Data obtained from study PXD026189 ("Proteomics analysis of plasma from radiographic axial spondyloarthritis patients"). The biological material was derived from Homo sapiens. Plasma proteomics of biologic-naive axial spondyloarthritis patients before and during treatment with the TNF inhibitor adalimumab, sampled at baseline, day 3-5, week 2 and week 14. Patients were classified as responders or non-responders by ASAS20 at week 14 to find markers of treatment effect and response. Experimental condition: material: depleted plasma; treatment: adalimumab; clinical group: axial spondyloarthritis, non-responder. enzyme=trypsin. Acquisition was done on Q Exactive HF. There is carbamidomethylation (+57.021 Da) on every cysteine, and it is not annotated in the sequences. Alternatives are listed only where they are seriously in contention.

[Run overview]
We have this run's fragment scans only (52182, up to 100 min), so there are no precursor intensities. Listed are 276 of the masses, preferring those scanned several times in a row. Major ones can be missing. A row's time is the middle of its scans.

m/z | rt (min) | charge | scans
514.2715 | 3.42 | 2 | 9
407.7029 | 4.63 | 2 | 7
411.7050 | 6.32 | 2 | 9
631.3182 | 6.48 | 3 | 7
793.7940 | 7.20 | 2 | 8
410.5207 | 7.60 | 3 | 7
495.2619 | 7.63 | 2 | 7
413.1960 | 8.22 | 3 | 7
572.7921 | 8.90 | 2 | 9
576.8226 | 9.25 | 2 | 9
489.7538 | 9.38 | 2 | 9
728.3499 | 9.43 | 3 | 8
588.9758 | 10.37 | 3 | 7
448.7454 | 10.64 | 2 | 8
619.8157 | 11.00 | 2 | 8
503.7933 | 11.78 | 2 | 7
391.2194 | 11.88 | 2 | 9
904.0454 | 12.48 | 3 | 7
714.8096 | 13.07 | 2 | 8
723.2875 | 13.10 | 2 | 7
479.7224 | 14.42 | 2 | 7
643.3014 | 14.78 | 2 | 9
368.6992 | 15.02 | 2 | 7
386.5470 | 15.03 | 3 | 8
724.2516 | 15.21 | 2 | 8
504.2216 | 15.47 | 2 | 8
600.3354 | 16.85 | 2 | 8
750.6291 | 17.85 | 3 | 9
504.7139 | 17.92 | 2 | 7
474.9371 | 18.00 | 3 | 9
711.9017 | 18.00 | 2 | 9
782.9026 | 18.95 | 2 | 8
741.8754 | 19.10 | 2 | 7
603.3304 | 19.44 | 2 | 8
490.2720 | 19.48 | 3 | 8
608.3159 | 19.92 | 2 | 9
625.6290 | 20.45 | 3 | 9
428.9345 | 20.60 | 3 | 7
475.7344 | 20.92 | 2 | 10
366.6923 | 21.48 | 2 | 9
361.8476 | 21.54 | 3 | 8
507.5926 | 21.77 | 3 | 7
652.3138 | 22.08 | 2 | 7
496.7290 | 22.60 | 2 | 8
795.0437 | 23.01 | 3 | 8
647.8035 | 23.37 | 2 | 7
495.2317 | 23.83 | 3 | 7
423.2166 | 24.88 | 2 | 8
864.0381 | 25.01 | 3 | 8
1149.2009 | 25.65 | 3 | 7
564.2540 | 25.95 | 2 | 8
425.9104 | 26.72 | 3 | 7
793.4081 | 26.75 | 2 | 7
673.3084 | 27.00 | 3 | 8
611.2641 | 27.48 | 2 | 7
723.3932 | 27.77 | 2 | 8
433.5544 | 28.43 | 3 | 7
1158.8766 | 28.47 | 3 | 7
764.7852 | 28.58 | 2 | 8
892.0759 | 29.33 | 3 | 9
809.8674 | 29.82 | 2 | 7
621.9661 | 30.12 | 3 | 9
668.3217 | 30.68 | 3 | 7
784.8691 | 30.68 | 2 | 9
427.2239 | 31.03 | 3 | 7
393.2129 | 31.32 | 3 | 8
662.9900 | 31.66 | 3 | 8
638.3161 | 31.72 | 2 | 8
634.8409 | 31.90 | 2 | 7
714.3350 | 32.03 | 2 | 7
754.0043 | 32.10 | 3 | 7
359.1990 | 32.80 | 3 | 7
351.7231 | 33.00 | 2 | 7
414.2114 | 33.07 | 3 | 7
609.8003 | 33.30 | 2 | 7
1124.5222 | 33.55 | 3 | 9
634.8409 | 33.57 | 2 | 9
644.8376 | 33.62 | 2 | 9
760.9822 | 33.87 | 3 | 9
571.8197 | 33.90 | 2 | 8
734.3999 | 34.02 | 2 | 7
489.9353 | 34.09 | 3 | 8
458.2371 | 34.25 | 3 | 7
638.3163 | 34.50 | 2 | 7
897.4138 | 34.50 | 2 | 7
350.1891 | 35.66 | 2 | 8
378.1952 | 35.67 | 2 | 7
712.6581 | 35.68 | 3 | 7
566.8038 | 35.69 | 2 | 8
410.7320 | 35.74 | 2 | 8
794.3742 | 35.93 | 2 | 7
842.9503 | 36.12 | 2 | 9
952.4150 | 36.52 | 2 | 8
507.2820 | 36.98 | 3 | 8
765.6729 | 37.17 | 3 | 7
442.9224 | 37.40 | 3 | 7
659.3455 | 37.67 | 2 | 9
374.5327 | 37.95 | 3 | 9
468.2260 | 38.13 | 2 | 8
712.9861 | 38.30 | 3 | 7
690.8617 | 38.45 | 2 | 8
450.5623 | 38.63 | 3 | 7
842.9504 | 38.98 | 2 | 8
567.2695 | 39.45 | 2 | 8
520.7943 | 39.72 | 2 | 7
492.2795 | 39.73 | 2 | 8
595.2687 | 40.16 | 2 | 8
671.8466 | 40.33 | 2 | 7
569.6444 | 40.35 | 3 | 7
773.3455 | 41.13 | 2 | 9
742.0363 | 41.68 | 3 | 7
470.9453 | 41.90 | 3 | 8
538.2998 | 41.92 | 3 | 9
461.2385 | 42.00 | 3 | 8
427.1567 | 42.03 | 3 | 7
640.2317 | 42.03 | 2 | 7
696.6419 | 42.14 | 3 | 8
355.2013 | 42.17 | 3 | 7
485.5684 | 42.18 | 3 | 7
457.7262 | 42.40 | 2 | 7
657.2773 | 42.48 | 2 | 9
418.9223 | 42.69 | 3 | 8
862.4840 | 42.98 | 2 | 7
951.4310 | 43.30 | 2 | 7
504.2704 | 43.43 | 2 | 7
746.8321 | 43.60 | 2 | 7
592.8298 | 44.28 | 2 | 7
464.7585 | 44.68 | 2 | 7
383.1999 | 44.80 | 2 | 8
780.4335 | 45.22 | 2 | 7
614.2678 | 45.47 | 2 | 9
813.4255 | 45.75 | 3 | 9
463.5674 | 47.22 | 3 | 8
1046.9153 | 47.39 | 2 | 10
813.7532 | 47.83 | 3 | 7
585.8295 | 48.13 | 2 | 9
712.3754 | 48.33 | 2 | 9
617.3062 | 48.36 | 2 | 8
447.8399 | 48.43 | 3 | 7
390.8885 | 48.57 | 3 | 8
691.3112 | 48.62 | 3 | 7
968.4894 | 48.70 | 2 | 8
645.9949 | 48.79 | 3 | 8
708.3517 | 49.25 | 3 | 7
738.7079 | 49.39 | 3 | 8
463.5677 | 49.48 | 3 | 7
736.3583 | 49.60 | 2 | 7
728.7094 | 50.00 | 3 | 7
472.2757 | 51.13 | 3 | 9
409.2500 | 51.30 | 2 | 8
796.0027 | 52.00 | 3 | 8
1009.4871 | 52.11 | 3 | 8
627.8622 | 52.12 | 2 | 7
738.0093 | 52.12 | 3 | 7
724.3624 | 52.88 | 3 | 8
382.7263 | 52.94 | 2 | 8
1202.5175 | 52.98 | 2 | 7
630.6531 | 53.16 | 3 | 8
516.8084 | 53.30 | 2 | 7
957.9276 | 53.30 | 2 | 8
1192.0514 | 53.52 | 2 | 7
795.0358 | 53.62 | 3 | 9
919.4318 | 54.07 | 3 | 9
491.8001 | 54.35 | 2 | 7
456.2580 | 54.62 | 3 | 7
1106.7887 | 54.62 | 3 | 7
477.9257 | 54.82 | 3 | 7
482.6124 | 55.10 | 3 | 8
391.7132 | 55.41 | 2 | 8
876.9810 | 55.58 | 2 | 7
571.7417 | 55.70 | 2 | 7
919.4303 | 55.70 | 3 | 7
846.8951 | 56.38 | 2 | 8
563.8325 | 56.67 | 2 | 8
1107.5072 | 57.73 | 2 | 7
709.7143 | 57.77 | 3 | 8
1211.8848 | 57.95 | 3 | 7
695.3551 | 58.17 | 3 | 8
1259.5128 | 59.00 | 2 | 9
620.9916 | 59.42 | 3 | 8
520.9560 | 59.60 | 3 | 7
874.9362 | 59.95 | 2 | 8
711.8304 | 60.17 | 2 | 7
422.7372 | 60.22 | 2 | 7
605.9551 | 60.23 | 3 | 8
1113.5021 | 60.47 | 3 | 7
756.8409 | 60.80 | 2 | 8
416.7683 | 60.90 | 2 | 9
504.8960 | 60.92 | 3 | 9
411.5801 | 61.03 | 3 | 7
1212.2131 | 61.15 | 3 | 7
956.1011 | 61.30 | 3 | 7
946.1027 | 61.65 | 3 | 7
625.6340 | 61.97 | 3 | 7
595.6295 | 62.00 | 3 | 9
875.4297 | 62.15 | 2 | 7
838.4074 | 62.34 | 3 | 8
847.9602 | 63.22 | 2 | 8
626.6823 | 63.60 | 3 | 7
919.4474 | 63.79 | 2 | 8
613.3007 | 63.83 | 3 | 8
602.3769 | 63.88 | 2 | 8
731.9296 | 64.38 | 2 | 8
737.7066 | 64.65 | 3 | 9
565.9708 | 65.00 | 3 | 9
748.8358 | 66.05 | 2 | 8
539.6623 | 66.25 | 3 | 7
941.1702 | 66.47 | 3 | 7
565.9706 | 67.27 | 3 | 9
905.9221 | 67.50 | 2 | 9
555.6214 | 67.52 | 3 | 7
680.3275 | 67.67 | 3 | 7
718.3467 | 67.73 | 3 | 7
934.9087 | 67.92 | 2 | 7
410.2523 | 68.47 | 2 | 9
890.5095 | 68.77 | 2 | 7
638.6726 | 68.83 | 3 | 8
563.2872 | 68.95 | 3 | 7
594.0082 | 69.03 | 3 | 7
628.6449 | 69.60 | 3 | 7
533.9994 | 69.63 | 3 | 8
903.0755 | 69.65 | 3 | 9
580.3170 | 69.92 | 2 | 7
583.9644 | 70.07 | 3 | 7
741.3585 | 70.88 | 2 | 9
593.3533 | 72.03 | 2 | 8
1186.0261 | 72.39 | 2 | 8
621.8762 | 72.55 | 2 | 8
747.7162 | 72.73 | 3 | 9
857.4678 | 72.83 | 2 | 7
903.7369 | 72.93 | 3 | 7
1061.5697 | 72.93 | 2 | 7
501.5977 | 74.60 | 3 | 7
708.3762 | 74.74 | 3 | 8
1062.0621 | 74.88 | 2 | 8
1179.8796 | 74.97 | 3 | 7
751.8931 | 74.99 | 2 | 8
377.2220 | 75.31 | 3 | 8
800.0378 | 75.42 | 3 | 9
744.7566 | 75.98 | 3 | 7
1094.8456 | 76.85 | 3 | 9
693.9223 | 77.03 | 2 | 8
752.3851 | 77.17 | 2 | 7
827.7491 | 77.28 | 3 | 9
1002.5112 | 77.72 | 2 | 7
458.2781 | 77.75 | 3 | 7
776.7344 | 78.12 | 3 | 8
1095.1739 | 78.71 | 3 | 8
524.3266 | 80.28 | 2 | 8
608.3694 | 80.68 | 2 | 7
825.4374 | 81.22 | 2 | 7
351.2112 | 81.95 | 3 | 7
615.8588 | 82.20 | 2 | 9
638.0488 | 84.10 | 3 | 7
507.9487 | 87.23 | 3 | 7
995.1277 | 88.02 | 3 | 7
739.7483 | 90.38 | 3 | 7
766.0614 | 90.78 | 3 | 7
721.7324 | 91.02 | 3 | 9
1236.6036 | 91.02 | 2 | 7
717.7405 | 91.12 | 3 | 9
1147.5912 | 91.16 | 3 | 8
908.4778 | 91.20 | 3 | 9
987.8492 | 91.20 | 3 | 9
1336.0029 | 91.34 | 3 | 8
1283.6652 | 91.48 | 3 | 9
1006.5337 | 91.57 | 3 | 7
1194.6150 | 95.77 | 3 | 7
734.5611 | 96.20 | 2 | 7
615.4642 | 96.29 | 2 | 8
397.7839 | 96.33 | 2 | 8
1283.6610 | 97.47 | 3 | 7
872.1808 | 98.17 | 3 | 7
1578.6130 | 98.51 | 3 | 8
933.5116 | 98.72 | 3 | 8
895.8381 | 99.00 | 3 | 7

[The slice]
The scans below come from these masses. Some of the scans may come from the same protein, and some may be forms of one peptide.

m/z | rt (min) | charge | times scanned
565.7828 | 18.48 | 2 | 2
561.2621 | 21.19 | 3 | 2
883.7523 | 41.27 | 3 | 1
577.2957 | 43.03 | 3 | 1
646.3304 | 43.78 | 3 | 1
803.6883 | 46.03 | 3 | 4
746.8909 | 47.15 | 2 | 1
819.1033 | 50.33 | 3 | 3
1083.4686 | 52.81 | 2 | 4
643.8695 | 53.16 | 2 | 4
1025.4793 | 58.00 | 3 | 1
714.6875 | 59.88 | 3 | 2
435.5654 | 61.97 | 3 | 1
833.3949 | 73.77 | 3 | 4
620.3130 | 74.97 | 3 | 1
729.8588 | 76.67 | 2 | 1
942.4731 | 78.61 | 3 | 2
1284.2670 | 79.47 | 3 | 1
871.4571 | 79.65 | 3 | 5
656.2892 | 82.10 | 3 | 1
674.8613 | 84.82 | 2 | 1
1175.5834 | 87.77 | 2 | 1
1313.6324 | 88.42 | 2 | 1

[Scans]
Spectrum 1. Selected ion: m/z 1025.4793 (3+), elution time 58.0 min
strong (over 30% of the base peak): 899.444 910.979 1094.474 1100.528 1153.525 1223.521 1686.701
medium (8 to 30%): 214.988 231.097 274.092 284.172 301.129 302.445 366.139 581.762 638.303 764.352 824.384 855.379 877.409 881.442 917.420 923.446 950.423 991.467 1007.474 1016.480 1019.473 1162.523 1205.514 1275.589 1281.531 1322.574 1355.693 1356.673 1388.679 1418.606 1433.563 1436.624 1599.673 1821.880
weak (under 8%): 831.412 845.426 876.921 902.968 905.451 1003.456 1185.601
Candidates:
* YHM[Oxidation]KADSVVDLLSYNVQ[Deamidated]GSGETTYDHK	90%
* YHM[Oxidation]KADSVVDLLSYN[Deamidated]VQGSGETTYDHK	5%
Positional isomers that this scan does not fully resolve.
From: Apolipoprotein B-100 (APOB, P04114)
Fragment matches, taking the likeliest candidate:
284.172 → y2
764.352 → y6
950.423 → y8
1094.474 → y10
1223.521 → y11
1322.574 → y12
1436.624 → y13
1599.673 → y14
1686.701 → y15
301.129 → b2
1162.523 → b10
581.762 → b10²⁺
1275.589 → b11
638.303 → b11²⁺
1388.679 → b12
876.921 → b15²⁺
1019.473 → b18²⁺
1205.514 → y11-H2O
1418.606 → y13-H2O

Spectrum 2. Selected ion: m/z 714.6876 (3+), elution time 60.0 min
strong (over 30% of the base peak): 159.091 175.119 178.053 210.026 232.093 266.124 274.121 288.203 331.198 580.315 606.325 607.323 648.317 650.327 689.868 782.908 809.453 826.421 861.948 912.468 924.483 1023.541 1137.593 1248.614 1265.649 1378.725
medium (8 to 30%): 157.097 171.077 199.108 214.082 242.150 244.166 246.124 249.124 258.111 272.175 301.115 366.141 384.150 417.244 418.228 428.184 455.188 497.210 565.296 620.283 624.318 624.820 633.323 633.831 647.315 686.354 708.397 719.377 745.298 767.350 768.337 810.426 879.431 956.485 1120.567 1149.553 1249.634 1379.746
Candidates:
* SGSSTASWIQNVDTKYQ[Deamidated]IR	99%
From: Apolipoprotein B-100 (APOB, P04114)
Fragment matches:
175.119 → y1
288.203 → y2
417.244 → y3
580.315 → y4
708.397 → y5
809.453 → y6
924.483 → y7
1023.541 → y8
1137.593 → y9
1265.649 → y10
633.323 → y10²⁺
1378.725 → y11
689.868 → y11²⁺
782.908 → y12²⁺
826.421 → y13²⁺
861.948 → y14²⁺
912.468 → y15²⁺
232.093 → b3
1120.567 → y9-NH3
1248.614 → y10-NH3
624.318 → y10-H2O²⁺
624.820 → y10-NH3²⁺
214.082 → b3-H2O
301.115 → b4-H2O
242.150 → int. IQ
159.091 → imm. W

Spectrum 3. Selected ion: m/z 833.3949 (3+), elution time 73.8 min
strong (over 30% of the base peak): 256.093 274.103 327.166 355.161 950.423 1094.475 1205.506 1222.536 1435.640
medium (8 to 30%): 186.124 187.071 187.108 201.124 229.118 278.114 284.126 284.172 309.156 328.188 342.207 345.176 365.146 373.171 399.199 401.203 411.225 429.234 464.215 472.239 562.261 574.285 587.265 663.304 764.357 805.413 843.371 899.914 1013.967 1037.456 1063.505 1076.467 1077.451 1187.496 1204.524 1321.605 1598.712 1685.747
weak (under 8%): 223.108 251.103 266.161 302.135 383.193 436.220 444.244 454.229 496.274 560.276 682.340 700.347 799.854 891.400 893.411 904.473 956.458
Compared with scan 1, the neutral mass is about 576.25 Da lighter. Recurring here: scan 1's y2, y6, y8 and y10.
Candidates:
* ADSVVDLLSYNVQGSGETTYDHK	99%
From: Apolipoprotein B-100 (APOB, P04114)
Fragment matches:
284.172 → y2
399.199 → y3
562.261 → y4
663.304 → y5
764.357 → y6
893.411 → y7
950.423 → y8
1037.456 → y9
1094.475 → y10
1222.536 → y11
1321.605 → y12
1435.640 → y13
1598.712 → y14
799.854 → y14²⁺
1685.747 → y15
843.371 → y15²⁺
899.914 → y16²⁺
956.458 → y17²⁺
1013.967 → y18²⁺
1063.505 → y19²⁺
187.071 → b2
274.103 → b3
373.171 → b4
472.239 → b5
587.265 → b6
700.347 → b7
266.161 → y2-H2O
1076.467 → y10-H2O
1077.451 → y10-NH3
1204.524 → y11-H2O
1205.506 → y11-NH3
891.400 → y16-NH3²⁺
256.093 → b3-H2O
355.161 → b4-H2O
454.229 → b5-H2O
682.340 → b7-H2O
345.176 → a4
444.244 → a5
187.108 → int. SV
201.124 → int. LS
223.108 → int. SY-CO
229.118 → int. DL
251.103 → int. SY
278.114 → int. YN
284.126 → int. DSV-H2O
302.135 → int. DSV
328.188 → int. VDL
365.146 → int. SYN
401.203 → int. DSVV
429.234 → int. DLLS
464.215 → int. SYNV

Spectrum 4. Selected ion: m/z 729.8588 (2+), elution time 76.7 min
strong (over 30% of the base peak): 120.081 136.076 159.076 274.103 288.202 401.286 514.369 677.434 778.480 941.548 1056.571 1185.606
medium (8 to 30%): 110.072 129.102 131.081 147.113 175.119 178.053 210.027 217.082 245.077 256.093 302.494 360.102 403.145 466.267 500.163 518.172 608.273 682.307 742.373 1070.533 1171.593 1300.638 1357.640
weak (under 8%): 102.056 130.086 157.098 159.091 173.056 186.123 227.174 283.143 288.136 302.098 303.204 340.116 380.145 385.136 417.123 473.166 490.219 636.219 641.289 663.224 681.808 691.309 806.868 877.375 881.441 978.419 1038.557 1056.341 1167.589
Candidates:
* TGDEDYTYLILR	99%
From: Apolipoprotein B-100 (APOB, P04114)
Fragment matches:
175.119 → y1
288.202 → y2
401.286 → y3
514.369 → y4
677.434 → y5
778.480 → y6
941.548 → y7
1056.571 → y8
1185.606 → y9
1300.638 → y10
159.076 → b2
274.103 → b3
403.145 → b4
518.172 → b5
1038.557 → y8-H2O
256.093 → b3-H2O
385.136 → b4-H2O
500.163 → b5-H2O
663.224 → b6-H2O
131.081 → a2
173.056 → int. GD
217.082 → int. DE-CO
227.174 → int. LI
245.077 → int. DE
302.098 → int. GDE
360.102 → int. DED
380.145 → int. DYT
417.123 → int. GDED
102.056 → imm. E
136.076 → imm. Y

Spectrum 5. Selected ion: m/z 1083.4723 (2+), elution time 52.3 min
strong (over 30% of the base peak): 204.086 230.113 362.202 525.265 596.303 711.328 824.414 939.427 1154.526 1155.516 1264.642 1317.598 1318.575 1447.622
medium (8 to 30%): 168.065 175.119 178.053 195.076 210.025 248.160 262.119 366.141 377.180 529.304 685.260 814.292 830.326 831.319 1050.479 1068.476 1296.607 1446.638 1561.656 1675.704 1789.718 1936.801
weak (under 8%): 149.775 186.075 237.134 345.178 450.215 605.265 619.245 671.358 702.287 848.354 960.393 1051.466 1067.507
Candidates:
* TQFNNNEYSQ[Deamidated]DLDAYNTK	95%
From: Apolipoprotein B-100 (APOB, P04114)
Fragment matches:
248.160 → y2
362.202 → y3
525.265 → y4
596.303 → y5
711.328 → y6
824.414 → y7
939.427 → y8
1068.476 → y9
1155.516 → y10
1318.575 → y11
1447.622 → y12
1561.656 → y13
1675.704 → y14
1789.718 → y15
1936.801 → y16
230.113 → b2
377.180 → b3
605.265 → b5
848.354 → b7
345.178 → y3-NH3
1050.479 → y9-H2O
1051.466 → y9-NH3
960.393 → y16-NH3²⁺
702.287 → b6-NH3
831.319 → b7-NH3
262.119 → int. FN

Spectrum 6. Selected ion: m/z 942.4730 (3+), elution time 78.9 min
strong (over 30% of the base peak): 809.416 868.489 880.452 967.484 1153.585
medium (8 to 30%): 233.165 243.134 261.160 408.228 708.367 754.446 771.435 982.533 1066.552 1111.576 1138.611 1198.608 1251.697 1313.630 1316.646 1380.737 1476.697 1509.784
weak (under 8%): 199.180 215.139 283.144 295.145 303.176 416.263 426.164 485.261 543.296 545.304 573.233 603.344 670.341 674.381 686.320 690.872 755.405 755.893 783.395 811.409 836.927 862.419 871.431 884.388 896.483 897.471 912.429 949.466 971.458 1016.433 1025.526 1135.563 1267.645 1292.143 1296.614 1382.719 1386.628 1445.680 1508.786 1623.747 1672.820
Candidates:
* LELELRPTGEIEQ[Deamidated]YSVSATYELQR	99%
From: Apolipoprotein B-100 (APOB, P04114)
Fragment matches:
303.176 → y2
416.263 → y3
545.304 → y4
708.367 → y5
809.416 → y6
880.452 → y7
967.484 → y8
1066.552 → y9
1153.585 → y10
1316.646 → y11
1445.680 → y12
1292.143 → y22²⁺
243.134 → b2
485.261 → b4
754.446 → b6
1138.611 → b10
1251.697 → b11
1380.737 → b12
690.872 → b12²⁺
1509.784 → b13
836.927 → b14²⁺
949.466 → y8-H2O
871.431 → b15-H2O²⁺
215.139 → a2

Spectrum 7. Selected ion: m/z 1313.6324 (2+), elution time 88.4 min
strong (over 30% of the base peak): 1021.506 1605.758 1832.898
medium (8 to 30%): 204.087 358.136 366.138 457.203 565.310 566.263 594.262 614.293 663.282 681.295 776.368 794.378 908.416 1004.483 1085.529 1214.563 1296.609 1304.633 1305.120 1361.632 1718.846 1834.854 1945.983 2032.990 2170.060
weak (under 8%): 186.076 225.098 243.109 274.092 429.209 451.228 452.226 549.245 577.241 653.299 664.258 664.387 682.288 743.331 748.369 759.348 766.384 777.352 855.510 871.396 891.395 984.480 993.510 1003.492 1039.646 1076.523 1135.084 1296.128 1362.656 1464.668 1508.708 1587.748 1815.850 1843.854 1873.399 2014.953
Candidates:
* NQDVHSINLPFFETLQEYFER	99%
From: Apolipoprotein B-100 (APOB, P04114)
Fragment matches:
451.228 → y3
614.293 → y4
743.331 → y5
871.396 → y6
984.480 → y7
1085.529 → y8
1214.563 → y9
1361.632 → y10
1508.708 → y11
1605.758 → y12
1718.846 → y13
1832.898 → y14
1945.983 → y15
2032.990 → y16
2170.060 → y17
1135.084 → y18²⁺
243.109 → b2
358.136 → b3
457.203 → b4
594.262 → b5
681.295 → b6
794.378 → b7
908.416 → b8
1021.506 → b9
1587.748 → y12-H2O
1815.850 → y14-NH3
1076.523 → y17-H2O²⁺
225.098 → b2-H2O
577.241 → b5-NH3
663.282 → b6-H2O
664.258 → b6-NH3
776.368 → b7-H2O
777.352 → b7-NH3
891.395 → b8-NH3
1003.492 → b9-H2O
1004.483 → b9-NH3
429.209 → a4
653.299 → a6
766.384 → a7
993.510 → a9
1304.633 → parent-H2O²⁺
1305.120 → parent-NH3²⁺
452.226 → int. HSIN

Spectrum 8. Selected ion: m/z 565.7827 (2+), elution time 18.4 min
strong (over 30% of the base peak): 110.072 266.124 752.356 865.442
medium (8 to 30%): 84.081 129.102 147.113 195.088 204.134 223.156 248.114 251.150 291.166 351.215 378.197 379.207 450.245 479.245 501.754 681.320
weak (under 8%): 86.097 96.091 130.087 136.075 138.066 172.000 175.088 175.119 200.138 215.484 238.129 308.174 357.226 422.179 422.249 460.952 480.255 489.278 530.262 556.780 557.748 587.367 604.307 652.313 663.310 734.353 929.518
Candidates:
* AGHIAW[Oxidation]TSSGK	90%
From: Apolipoprotein B-100 (APOB, P04114)
Fragment matches:
147.113 → y1
204.134 → y2
291.166 → y3
378.197 → y4
479.245 → y5
681.320 → y6
752.356 → y7
865.442 → y8
501.754 → y9²⁺
530.262 → y10²⁺
266.124 → b3
379.207 → b4
450.245 → b5
652.313 → b6
129.102 → y1-H2O
130.087 → y1-NH3
663.310 → y6-H2O
248.114 → b3-H2O
238.129 → a3
351.215 → a4
422.249 → a5
556.780 → parent-H2O²⁺
195.088 → int. GH
223.156 → int. HI-CO
251.150 → int. HI
84.081 → imm. K-NH3
86.097 → imm. L/I
110.072 → imm. H

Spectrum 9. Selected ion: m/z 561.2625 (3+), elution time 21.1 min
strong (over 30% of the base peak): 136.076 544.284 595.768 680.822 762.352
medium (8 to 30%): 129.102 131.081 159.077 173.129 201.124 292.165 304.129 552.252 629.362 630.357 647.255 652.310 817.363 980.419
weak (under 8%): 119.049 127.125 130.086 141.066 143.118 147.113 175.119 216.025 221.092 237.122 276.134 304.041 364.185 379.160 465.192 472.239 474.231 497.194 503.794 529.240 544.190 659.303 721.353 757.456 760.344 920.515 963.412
Candidates:
* GTYGLSCQRDPNTGR	99%
From: Apolipoprotein B-100 (APOB, P04114)
Fragment matches:
175.119 → y1
544.284 → y5
659.303 → y6
472.239 → y8²⁺
552.252 → y9²⁺
595.768 → y10²⁺
652.310 → y11²⁺
680.822 → y12²⁺
762.352 → y13²⁺
159.077 → b2
379.160 → b4
141.066 → b2-H2O
304.129 → b3-H2O
474.231 → b5-H2O
131.081 → a2
173.129 → int. LS-CO
201.124 → int. LS
221.092 → int. YG
136.076 → imm. Y

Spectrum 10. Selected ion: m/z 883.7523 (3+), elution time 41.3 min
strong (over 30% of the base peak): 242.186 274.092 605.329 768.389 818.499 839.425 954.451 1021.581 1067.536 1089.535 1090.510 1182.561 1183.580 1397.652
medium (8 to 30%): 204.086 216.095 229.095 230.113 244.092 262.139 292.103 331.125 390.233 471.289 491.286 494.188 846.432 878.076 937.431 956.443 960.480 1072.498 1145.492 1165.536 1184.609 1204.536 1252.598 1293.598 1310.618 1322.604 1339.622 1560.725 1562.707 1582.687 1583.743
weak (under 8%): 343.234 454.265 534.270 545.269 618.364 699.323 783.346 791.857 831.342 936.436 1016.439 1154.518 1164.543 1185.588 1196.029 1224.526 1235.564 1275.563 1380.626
Candidates:
* LKTQFNNNEYSQDLDAYNTKDK	99%
From: Apolipoprotein B-100 (APOB, P04114)
Fragment matches:
262.139 → y2
390.233 → y3
491.286 → y4
605.329 → y5
768.389 → y6
839.425 → y7
954.451 → y8
1067.536 → y9
534.270 → y9²⁺
1182.561 → y10
1310.618 → y11
1397.652 → y12
699.323 → y12²⁺
1560.725 → y13
1016.439 → y17²⁺
1204.536 → y20²⁺
242.186 → b2
343.234 → b3
471.289 → b4
618.364 → b5
846.432 → b7
960.480 → b8
1089.535 → b9
545.269 → b9²⁺
1252.598 → b10
1339.622 → b11
1582.687 → b13
791.857 → b13²⁺
936.436 → y8-H2O
937.431 → y8-NH3
1164.543 → y10-H2O
1165.536 → y10-NH3
1293.598 → y11-NH3
1380.626 → y12-NH3
1145.492 → y19-NH3²⁺
1196.029 → y20-NH3²⁺
454.265 → b4-NH3
1072.498 → b9-NH3
1235.564 → b10-NH3
1322.604 → b11-NH3
783.346 → b13-NH3²⁺
878.076 → parent-NH3³⁺
216.095 → int. SQ
229.095 → int. NN
230.113 → int. TQ
244.092 → int. NE
331.125 → int. SQD
494.188 → int. NEYS

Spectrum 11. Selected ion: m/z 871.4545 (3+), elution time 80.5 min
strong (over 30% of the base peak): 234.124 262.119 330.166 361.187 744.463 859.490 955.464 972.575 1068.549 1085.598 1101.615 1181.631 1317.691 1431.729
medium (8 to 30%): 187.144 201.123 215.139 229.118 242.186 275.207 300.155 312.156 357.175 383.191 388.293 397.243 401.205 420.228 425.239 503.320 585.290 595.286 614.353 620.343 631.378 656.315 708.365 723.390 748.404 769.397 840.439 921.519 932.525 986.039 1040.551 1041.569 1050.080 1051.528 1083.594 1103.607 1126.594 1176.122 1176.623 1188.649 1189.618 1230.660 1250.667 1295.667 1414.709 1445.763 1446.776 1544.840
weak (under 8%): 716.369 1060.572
Candidates:
* NFVASHIAN[Deamidated]ILNSEELDIQDLKK	99%
From: Apolipoprotein B-100 (APOB, P04114)
Fragment matches:
275.207 → y2
388.293 → y3
503.320 → y4
631.378 → y5
744.463 → y6
859.490 → y7
972.575 → y8
1101.615 → y9
1230.660 → y10
1317.691 → y11
1431.729 → y12
716.369 → y12²⁺
1126.594 → y20²⁺
1176.122 → y21²⁺
262.119 → b2
361.187 → b3
656.315 → b6
769.397 → b7
840.439 → b8
955.464 → b9
1068.549 → b10
1181.631 → b11
1295.667 → b12
614.353 → y5-NH3
1083.594 → y9-H2O
1414.709 → y12-NH3
1051.528 → b10-NH3
234.124 → a2
1040.551 → a10
201.123 → int. N[Deamidated]I-CO
229.118 → int. N[Deamidated]I
242.186 → int. LK
300.155 → int. IAN[Deamidated]
357.175 → int. DIQ
1176.623 → y21²⁺ M+1

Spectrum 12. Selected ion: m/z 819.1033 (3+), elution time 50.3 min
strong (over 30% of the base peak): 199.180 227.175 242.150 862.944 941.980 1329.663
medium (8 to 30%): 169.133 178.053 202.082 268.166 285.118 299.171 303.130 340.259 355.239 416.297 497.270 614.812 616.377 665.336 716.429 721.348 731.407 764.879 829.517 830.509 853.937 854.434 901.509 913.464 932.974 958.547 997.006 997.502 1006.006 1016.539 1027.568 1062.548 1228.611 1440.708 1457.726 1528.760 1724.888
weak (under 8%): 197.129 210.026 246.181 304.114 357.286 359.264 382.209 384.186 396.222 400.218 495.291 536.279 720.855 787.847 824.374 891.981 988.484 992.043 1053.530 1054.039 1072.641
Candidates:
* SNTVASLHTEKN[Deamidated]TLELSNGVIVK	80%
* something unlisted	20%
From: Apolipoprotein B-100 (APOB, P04114), if the peptide is right
Fragment matches:
246.181 → y2
359.264 → y3
716.429 → y7
829.517 → y8
958.547 → y9
891.981 → y16²⁺
992.043 → y18²⁺
1027.568 → y19²⁺
202.082 → b2
303.130 → b3
285.118 → b3-H2O
384.186 → b4-H2O

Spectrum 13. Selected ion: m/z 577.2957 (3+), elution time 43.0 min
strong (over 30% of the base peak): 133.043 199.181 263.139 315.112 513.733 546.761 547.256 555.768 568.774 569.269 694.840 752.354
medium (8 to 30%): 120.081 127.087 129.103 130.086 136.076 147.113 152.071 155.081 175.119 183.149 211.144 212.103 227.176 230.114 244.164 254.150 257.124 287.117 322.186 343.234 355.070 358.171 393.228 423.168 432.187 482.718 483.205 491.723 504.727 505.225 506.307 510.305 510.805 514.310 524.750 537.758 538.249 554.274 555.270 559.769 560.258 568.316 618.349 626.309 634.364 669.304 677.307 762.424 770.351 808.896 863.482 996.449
Candidates:
* LLDHRVPQ[Deamidated]TDMTFR	95%
From: Apolipoprotein B-100 (APOB, P04114)
Fragment matches:
175.119 → y1
322.186 → y2
554.274 → y4
669.304 → y5
770.351 → y6
996.449 → y8
626.309 → y10²⁺
694.840 → y11²⁺
752.354 → y12²⁺
808.896 → y13²⁺
227.176 → b2
199.181 → a2
120.081 → imm. F

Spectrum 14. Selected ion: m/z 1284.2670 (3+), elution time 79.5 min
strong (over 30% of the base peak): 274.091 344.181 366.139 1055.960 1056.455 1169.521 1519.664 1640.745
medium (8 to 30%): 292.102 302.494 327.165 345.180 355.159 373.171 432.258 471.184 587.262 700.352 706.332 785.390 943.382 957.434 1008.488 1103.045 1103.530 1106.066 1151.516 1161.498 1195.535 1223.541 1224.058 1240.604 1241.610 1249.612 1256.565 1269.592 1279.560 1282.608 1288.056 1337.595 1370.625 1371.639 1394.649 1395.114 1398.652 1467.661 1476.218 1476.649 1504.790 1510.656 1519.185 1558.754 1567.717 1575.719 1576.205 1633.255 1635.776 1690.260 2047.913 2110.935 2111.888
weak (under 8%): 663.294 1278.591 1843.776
Compared with scan 3, the neutral mass is about 1352.62 Da heavier. The peaks in common include scan 3's b4, b6 and b7. Shifted by that mass, divided by the ion's charge: scan 3's y15²⁺ to 1519.664 (y27²⁺ here), y16²⁺ to 1576.205 (y28²⁺ here), y18²⁺ to 1690.260 (y30²⁺ here).
Candidates:
* ADSVVDLLSYNVQ[Deamidated]GSGETTYDHKNTFTLSCDGSLR	90%
From: Apolipoprotein B-100 (APOB, P04114)
Fragment matches:
432.258 → y4
1370.625 → y12
1635.776 → y14
957.434 → y16²⁺
1151.516 → y20²⁺
1223.541 → y22²⁺
1288.056 → y23²⁺
1337.595 → y24²⁺
1519.664 → y27²⁺
1576.205 → y28²⁺
1690.260 → y30²⁺
373.171 → b4
587.262 → b6
700.352 → b7
1279.560 → y23-NH3²⁺
1510.656 → y27-H2O²⁺
355.159 → b4-H2O
1371.639 → y12 M+1

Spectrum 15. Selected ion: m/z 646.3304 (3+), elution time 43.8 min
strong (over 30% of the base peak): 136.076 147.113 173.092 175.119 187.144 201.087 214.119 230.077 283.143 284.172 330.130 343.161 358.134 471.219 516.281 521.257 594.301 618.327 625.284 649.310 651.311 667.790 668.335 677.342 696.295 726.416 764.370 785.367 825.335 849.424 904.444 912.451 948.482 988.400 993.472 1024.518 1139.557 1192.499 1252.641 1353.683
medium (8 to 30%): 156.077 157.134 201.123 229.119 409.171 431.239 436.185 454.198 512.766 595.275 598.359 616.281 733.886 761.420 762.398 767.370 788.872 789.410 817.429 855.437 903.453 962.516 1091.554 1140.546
Candidates:
* IN[Deamidated]NQLTLDSNTKYFHK	95%
From: Apolipoprotein B-100 (APOB, P04114)
Fragment matches:
147.113 → y1
284.172 → y2
431.239 → y3
594.301 → y4
1024.518 → y8
512.766 → y8²⁺
1139.557 → y9
1252.641 → y10
1353.683 → y11
677.342 → y11²⁺
733.886 → y12²⁺
912.451 → y15²⁺
229.119 → b2
343.161 → b3
471.219 → b4
789.410 → y13-NH3²⁺
903.453 → y15-H2O²⁺
454.198 → b4-NH3
668.335 → b6-NH3
201.123 → a2
358.134 → int. N[Deamidated]NQ
136.076 → imm. Y

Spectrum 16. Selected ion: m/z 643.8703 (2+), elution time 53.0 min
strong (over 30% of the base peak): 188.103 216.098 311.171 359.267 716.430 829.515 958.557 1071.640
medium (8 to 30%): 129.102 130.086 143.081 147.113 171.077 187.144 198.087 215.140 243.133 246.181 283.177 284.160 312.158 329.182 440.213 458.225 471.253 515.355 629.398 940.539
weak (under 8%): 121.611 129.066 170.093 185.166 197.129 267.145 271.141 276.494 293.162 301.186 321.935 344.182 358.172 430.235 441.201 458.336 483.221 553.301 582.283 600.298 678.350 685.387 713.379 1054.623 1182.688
Candidates:
* NTLELSNGVIVK	99%
From: Apolipoprotein B-100 (APOB, P04114)
Fragment matches:
147.113 → y1
246.181 → y2
359.267 → y3
458.336 → y4
515.355 → y5
629.398 → y6
716.430 → y7
829.515 → y8
958.557 → y9
1071.640 → y10
216.098 → b2
329.182 → b3
458.225 → b4
129.102 → y1-H2O
130.086 → y1-NH3
940.539 → y9-H2O
1054.623 → y10-NH3
198.087 → b2-H2O
311.171 → b3-H2O
312.158 → b3-NH3
440.213 → b4-H2O
441.201 → b4-NH3
553.301 → b5-H2O
188.103 → a2
301.186 → a3
187.144 → int. TL-CO
197.129 → int. TL-H2O
215.140 → int. TL
243.133 → int. LE
271.141 → int. NGV
344.182 → int. TLE
358.172 → int. SNGV

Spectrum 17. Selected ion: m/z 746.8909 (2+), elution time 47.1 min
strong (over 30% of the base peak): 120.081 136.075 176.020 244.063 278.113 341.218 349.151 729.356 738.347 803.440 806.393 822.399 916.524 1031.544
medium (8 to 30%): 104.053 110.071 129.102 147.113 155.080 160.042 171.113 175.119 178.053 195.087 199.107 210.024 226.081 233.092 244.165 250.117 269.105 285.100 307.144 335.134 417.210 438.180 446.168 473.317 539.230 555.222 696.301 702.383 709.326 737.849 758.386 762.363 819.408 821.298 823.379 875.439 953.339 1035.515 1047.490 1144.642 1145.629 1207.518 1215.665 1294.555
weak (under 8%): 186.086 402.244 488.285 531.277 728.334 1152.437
Candidates:
* YNALDLTNN[Deamidated]GKLR	95%
* YNALDLTN[Deamidated]NGKLR	5%
Positional isomers that this scan does not fully resolve.
From: Apolipoprotein B-100 (APOB, P04114)
Fragment matches, taking the likeliest candidate:
175.119 → y1
473.317 → y4
702.383 → y6
803.440 → y7
916.524 → y8
1031.544 → y9
1144.642 → y10
1215.665 → y11
278.113 → b2
349.151 → b3
250.117 → a2
136.075 → imm. Y

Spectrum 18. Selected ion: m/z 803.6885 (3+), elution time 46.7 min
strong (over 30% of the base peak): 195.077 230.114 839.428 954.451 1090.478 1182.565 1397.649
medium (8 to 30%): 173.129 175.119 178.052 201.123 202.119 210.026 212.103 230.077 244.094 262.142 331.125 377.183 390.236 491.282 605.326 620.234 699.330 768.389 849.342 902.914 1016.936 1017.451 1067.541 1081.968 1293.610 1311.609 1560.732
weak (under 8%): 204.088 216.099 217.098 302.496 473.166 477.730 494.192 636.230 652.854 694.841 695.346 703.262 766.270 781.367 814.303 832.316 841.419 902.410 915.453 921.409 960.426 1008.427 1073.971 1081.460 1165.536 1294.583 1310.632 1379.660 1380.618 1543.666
Compared with scan 5, this peptide measures about 243.11 Da heavier. Shared peaks include scan 5's b2 and b3. Moved by the same mass: that scan's y2 to 491.282 (y4 here), y3 to 605.326 (y5 here), y4 to 768.389 (y6 here), y5 to 839.428 (y7 here), y6 to 954.451 (y8 here).
Candidates:
* TQFN[Deamidated]NNEYSQDLDAYNTKDK	55%
* TQFNN[Deamidated]NEYSQDLDAYNTKDK	40%
Positional isomers that this scan does not fully resolve.
From: Apolipoprotein B-100 (APOB, P04114)
Fragment matches, taking the likeliest candidate:
262.142 → y2
390.236 → y3
491.282 → y4
605.326 → y5
768.389 → y6
839.428 → y7
954.451 → y8
477.730 → y8²⁺
1067.541 → y9
1182.565 → y10
1310.632 → y11
1397.649 → y12
699.330 → y12²⁺
1560.732 → y13
902.410 → y15²⁺
1016.936 → y17²⁺
1090.478 → y18²⁺
230.114 → b2
377.183 → b3
849.342 → b7
1165.536 → y10-NH3
1293.610 → y11-NH3
1379.660 → y12-H2O
1380.618 → y12-NH3
1008.427 → y17-NH3²⁺
1081.460 → y18-H2O²⁺
1081.968 → y18-NH3²⁺
212.103 → b2-H2O
703.262 → b6-NH3
832.316 → b7-NH3
202.119 → a2
216.099 → int. SQ
230.077 → int. N[Deamidated]N
244.094 → int. NE
331.125 → int. SQD
473.166 → int. N[Deamidated]NNE
494.192 → int. NEYS

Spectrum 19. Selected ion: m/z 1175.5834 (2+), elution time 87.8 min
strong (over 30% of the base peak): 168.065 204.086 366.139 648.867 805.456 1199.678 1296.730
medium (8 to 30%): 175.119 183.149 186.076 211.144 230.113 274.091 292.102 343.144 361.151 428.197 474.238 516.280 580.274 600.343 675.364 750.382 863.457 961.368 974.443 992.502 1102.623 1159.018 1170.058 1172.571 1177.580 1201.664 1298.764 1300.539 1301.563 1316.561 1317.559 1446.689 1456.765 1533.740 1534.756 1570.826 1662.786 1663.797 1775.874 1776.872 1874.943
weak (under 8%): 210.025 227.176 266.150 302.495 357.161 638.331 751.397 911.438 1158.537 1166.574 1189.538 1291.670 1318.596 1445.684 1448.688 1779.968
Candidates:
* CSLLVLEN[Deamidated]ELNAELGLSGASMK as its M+1 isotope	85%
* something unlisted	15%
From: Apolipoprotein B-100 (APOB, P04114)
Fragment matches:
580.274 → y6
750.382 → y8
863.457 → y9
992.502 → y10
1177.580 → y12
1534.756 → y15
1663.797 → y16
1776.872 → y17
361.151 → b3
474.238 → b4
1172.571 → b10
343.144 → b3-H2O
1166.574 → parent-NH3²⁺

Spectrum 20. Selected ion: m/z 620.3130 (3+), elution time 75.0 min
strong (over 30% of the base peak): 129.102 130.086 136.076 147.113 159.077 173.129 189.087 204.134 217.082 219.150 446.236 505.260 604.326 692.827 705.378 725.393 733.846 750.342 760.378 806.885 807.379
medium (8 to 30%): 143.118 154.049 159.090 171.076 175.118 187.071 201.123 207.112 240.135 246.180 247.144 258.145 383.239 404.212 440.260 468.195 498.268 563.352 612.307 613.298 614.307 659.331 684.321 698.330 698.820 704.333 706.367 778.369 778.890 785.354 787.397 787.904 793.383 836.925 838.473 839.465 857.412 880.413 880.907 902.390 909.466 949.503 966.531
Candidates:
* DAVEKPQEFTIVAFVK with a calcium ion in place of two protons (+37.947 Da) (unlocalised)	90%
From: Apolipoprotein B-100 (APOB, P04114)
Fragment matches:
147.113 → y1
246.180 → y2
563.352 → y5
787.397 → y13²⁺
836.925 → y14²⁺
187.071 → b2
468.195 → b8²⁺
698.330 → b12²⁺
733.846 → b13²⁺
807.379 → b14²⁺
129.102 → y1-H2O
130.086 → y1-NH3
778.890 → y13-NH3²⁺
159.077 → a2
258.145 → a3
614.307 → parent-H2O³⁺
787.904 → y13²⁺ M+1

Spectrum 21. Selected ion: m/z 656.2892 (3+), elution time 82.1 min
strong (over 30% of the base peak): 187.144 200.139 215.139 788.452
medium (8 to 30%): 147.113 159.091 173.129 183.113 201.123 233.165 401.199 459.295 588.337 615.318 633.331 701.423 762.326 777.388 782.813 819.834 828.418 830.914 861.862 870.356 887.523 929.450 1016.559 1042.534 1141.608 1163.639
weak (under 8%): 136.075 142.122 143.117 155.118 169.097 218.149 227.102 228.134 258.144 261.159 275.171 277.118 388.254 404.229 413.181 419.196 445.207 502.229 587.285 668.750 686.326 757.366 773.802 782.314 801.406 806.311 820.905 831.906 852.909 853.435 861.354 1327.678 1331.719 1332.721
Candidates:
* NLTDFAEQYSIQDWAK + a calcium ion in place of two protons (+37.947 Da) (site open)	40%
* something unlisted	60%
From: Apolipoprotein B-100 (APOB, P04114), if the peptide is right
Fragment matches:
147.113 → y1
218.149 → y2
404.229 → y3
762.326 → y12²⁺
819.834 → y13²⁺
870.356 → y14²⁺
228.134 → b2
201.123 → y2-NH3
502.229 → y4-NH3
861.354 → y14-H2O²⁺
200.139 → a2
136.075 → imm. Y
159.091 → imm. W
861.862 → y14-H2O²⁺ M+1

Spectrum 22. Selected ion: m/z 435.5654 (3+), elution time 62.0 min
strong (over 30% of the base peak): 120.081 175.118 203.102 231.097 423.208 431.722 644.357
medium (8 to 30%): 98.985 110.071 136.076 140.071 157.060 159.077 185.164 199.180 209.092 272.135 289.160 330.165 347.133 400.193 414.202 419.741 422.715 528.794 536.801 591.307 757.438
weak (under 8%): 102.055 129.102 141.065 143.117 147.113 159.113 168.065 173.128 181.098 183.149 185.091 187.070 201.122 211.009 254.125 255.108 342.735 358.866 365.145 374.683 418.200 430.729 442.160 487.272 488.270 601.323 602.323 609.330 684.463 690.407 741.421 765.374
Candidates:
* TEVIPPLIENR with an aluminium ion in place of three protons (+23.958 Da); the site is not settled	90%
From: Apolipoprotein B-100 (APOB, P04114)
Fragment matches:
175.118 → y1
289.160 → y2
442.160 → y3
765.374 → y6
431.722 → y7²⁺
488.270 → y8²⁺
358.866 → y9³⁺
602.323 → y10²⁺
231.097 → b2
330.165 → b3
272.135 → y2-NH3
374.683 → y6-NH3²⁺
422.715 → y7-H2O²⁺
423.208 → y7-NH3²⁺
528.794 → y9-H2O²⁺
203.102 → a2
102.055 → imm. E

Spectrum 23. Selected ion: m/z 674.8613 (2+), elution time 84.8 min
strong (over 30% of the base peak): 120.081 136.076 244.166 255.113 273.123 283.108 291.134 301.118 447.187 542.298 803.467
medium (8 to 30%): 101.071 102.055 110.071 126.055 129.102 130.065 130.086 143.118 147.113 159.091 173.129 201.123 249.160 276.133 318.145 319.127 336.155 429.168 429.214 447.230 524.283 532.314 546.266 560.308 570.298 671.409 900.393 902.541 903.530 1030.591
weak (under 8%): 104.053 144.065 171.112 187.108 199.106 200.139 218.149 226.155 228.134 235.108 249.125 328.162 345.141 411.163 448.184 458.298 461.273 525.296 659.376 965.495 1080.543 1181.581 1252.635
Candidates:
* [Acetyl]-EFQVPTFTIPK	60%
* something unlisted	40%
From: Apolipoprotein B-100 (APOB, P04114), if the peptide is right
Fragment matches:
147.113 → y1
244.166 → y2
458.298 → y4
803.467 → y7
902.541 → y8
1030.591 → y9
319.127 → b2
447.187 → b3
129.102 → y1-H2O
130.086 → y1-NH3
226.155 → y2-H2O
301.118 → b2-H2O
144.065 → a1
291.134 → a2
560.308 → int. PTFTI
101.071 → imm. Q
102.055 → imm. E
120.081 → imm. F

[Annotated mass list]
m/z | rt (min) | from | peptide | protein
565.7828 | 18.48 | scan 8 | AGHIAW[Oxidation]TSSGK | APOB
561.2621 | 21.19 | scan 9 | GTYGLSCQRDPNTGR | APOB
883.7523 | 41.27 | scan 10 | LKTQFNNNEYSQDLDAYNTKDK | APOB
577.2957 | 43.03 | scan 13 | LLDHRVPQ[Deamidated]TDMTFR | APOB
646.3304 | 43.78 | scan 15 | IN[Deamidated]NQLTLDSNTKYFHK | APOB
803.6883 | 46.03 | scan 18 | TQFN[Deamidated]NNEYSQDLDAYNTKDK (site uncertain) | APOB
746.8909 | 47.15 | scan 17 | YNALDLTNN[Deamidated]GKLR (site uncertain) | APOB
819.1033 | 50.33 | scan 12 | SNTVASLHTEKN[Deamidated]TLELSNGVIVK (uncertain) | APOB, if the peptide is right
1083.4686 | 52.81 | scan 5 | TQFNNNEYSQ[Deamidated]DLDAYNTK | APOB
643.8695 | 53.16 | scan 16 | NTLELSNGVIVK | APOB
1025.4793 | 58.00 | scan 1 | YHM[Oxidation]KADSVVDLLSYNVQ[Deamidated]GSGETTYDHK (site uncertain) | APOB
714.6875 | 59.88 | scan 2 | SGSSTASWIQNVDTKYQ[Deamidated]IR | APOB
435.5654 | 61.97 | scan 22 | TEVIPPLIENR with an aluminium ion in place of three protons (+23.958 Da) (unlocalised) | APOB
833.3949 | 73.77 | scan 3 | ADSVVDLLSYNVQGSGETTYDHK | APOB
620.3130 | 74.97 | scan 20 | DAVEKPQEFTIVAFVK and a calcium ion in place of two protons (+37.947 Da), position not fixed by the fragments | APOB
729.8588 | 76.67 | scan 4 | TGDEDYTYLILR | APOB
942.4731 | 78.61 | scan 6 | LELELRPTGEIEQ[Deamidated]YSVSATYELQR | APOB
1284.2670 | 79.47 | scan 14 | ADSVVDLLSYNVQ[Deamidated]GSGETTYDHKNTFTLSCDGSLR | APOB
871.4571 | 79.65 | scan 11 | NFVASHIAN[Deamidated]ILNSEELDIQDLKK | APOB
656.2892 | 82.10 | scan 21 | NLTDFAEQYSIQDWAK + a calcium ion in place of two protons (+37.947 Da) (site open) (only a guess) | APOB, if the peptide is right
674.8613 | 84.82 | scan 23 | [Acetyl]-EFQVPTFTIPK (uncertain) | APOB, if the peptide is right
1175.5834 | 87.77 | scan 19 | CSLLVLEN[Deamidated]ELNAELGLSGASMK as its M+1 isotope | APOB
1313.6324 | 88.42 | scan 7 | NQDVHSINLPFFETLQEYFER | APOB

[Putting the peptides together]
- Scans 1, 2, 3, 4, 5, 6, 7, 8, 9, 10, 11, 13, 14, 15, 16, 17, 18, 19, 20 and 22: 20 peptides of Apolipoprotein B-100 (APOB, P04114). These scans cover residues 479-490, 591-613, 950-960, 1001-1024, 1211-1224, 1389-1427, 1499-1513, 1662-1683, 1803-1815, 1983-2004, 2044-2059, 2063-2083, 2241-2259, 2865-2892 and 2916-2926 of its 4563 residues. Scans 12, 21 and 23 may belong here too.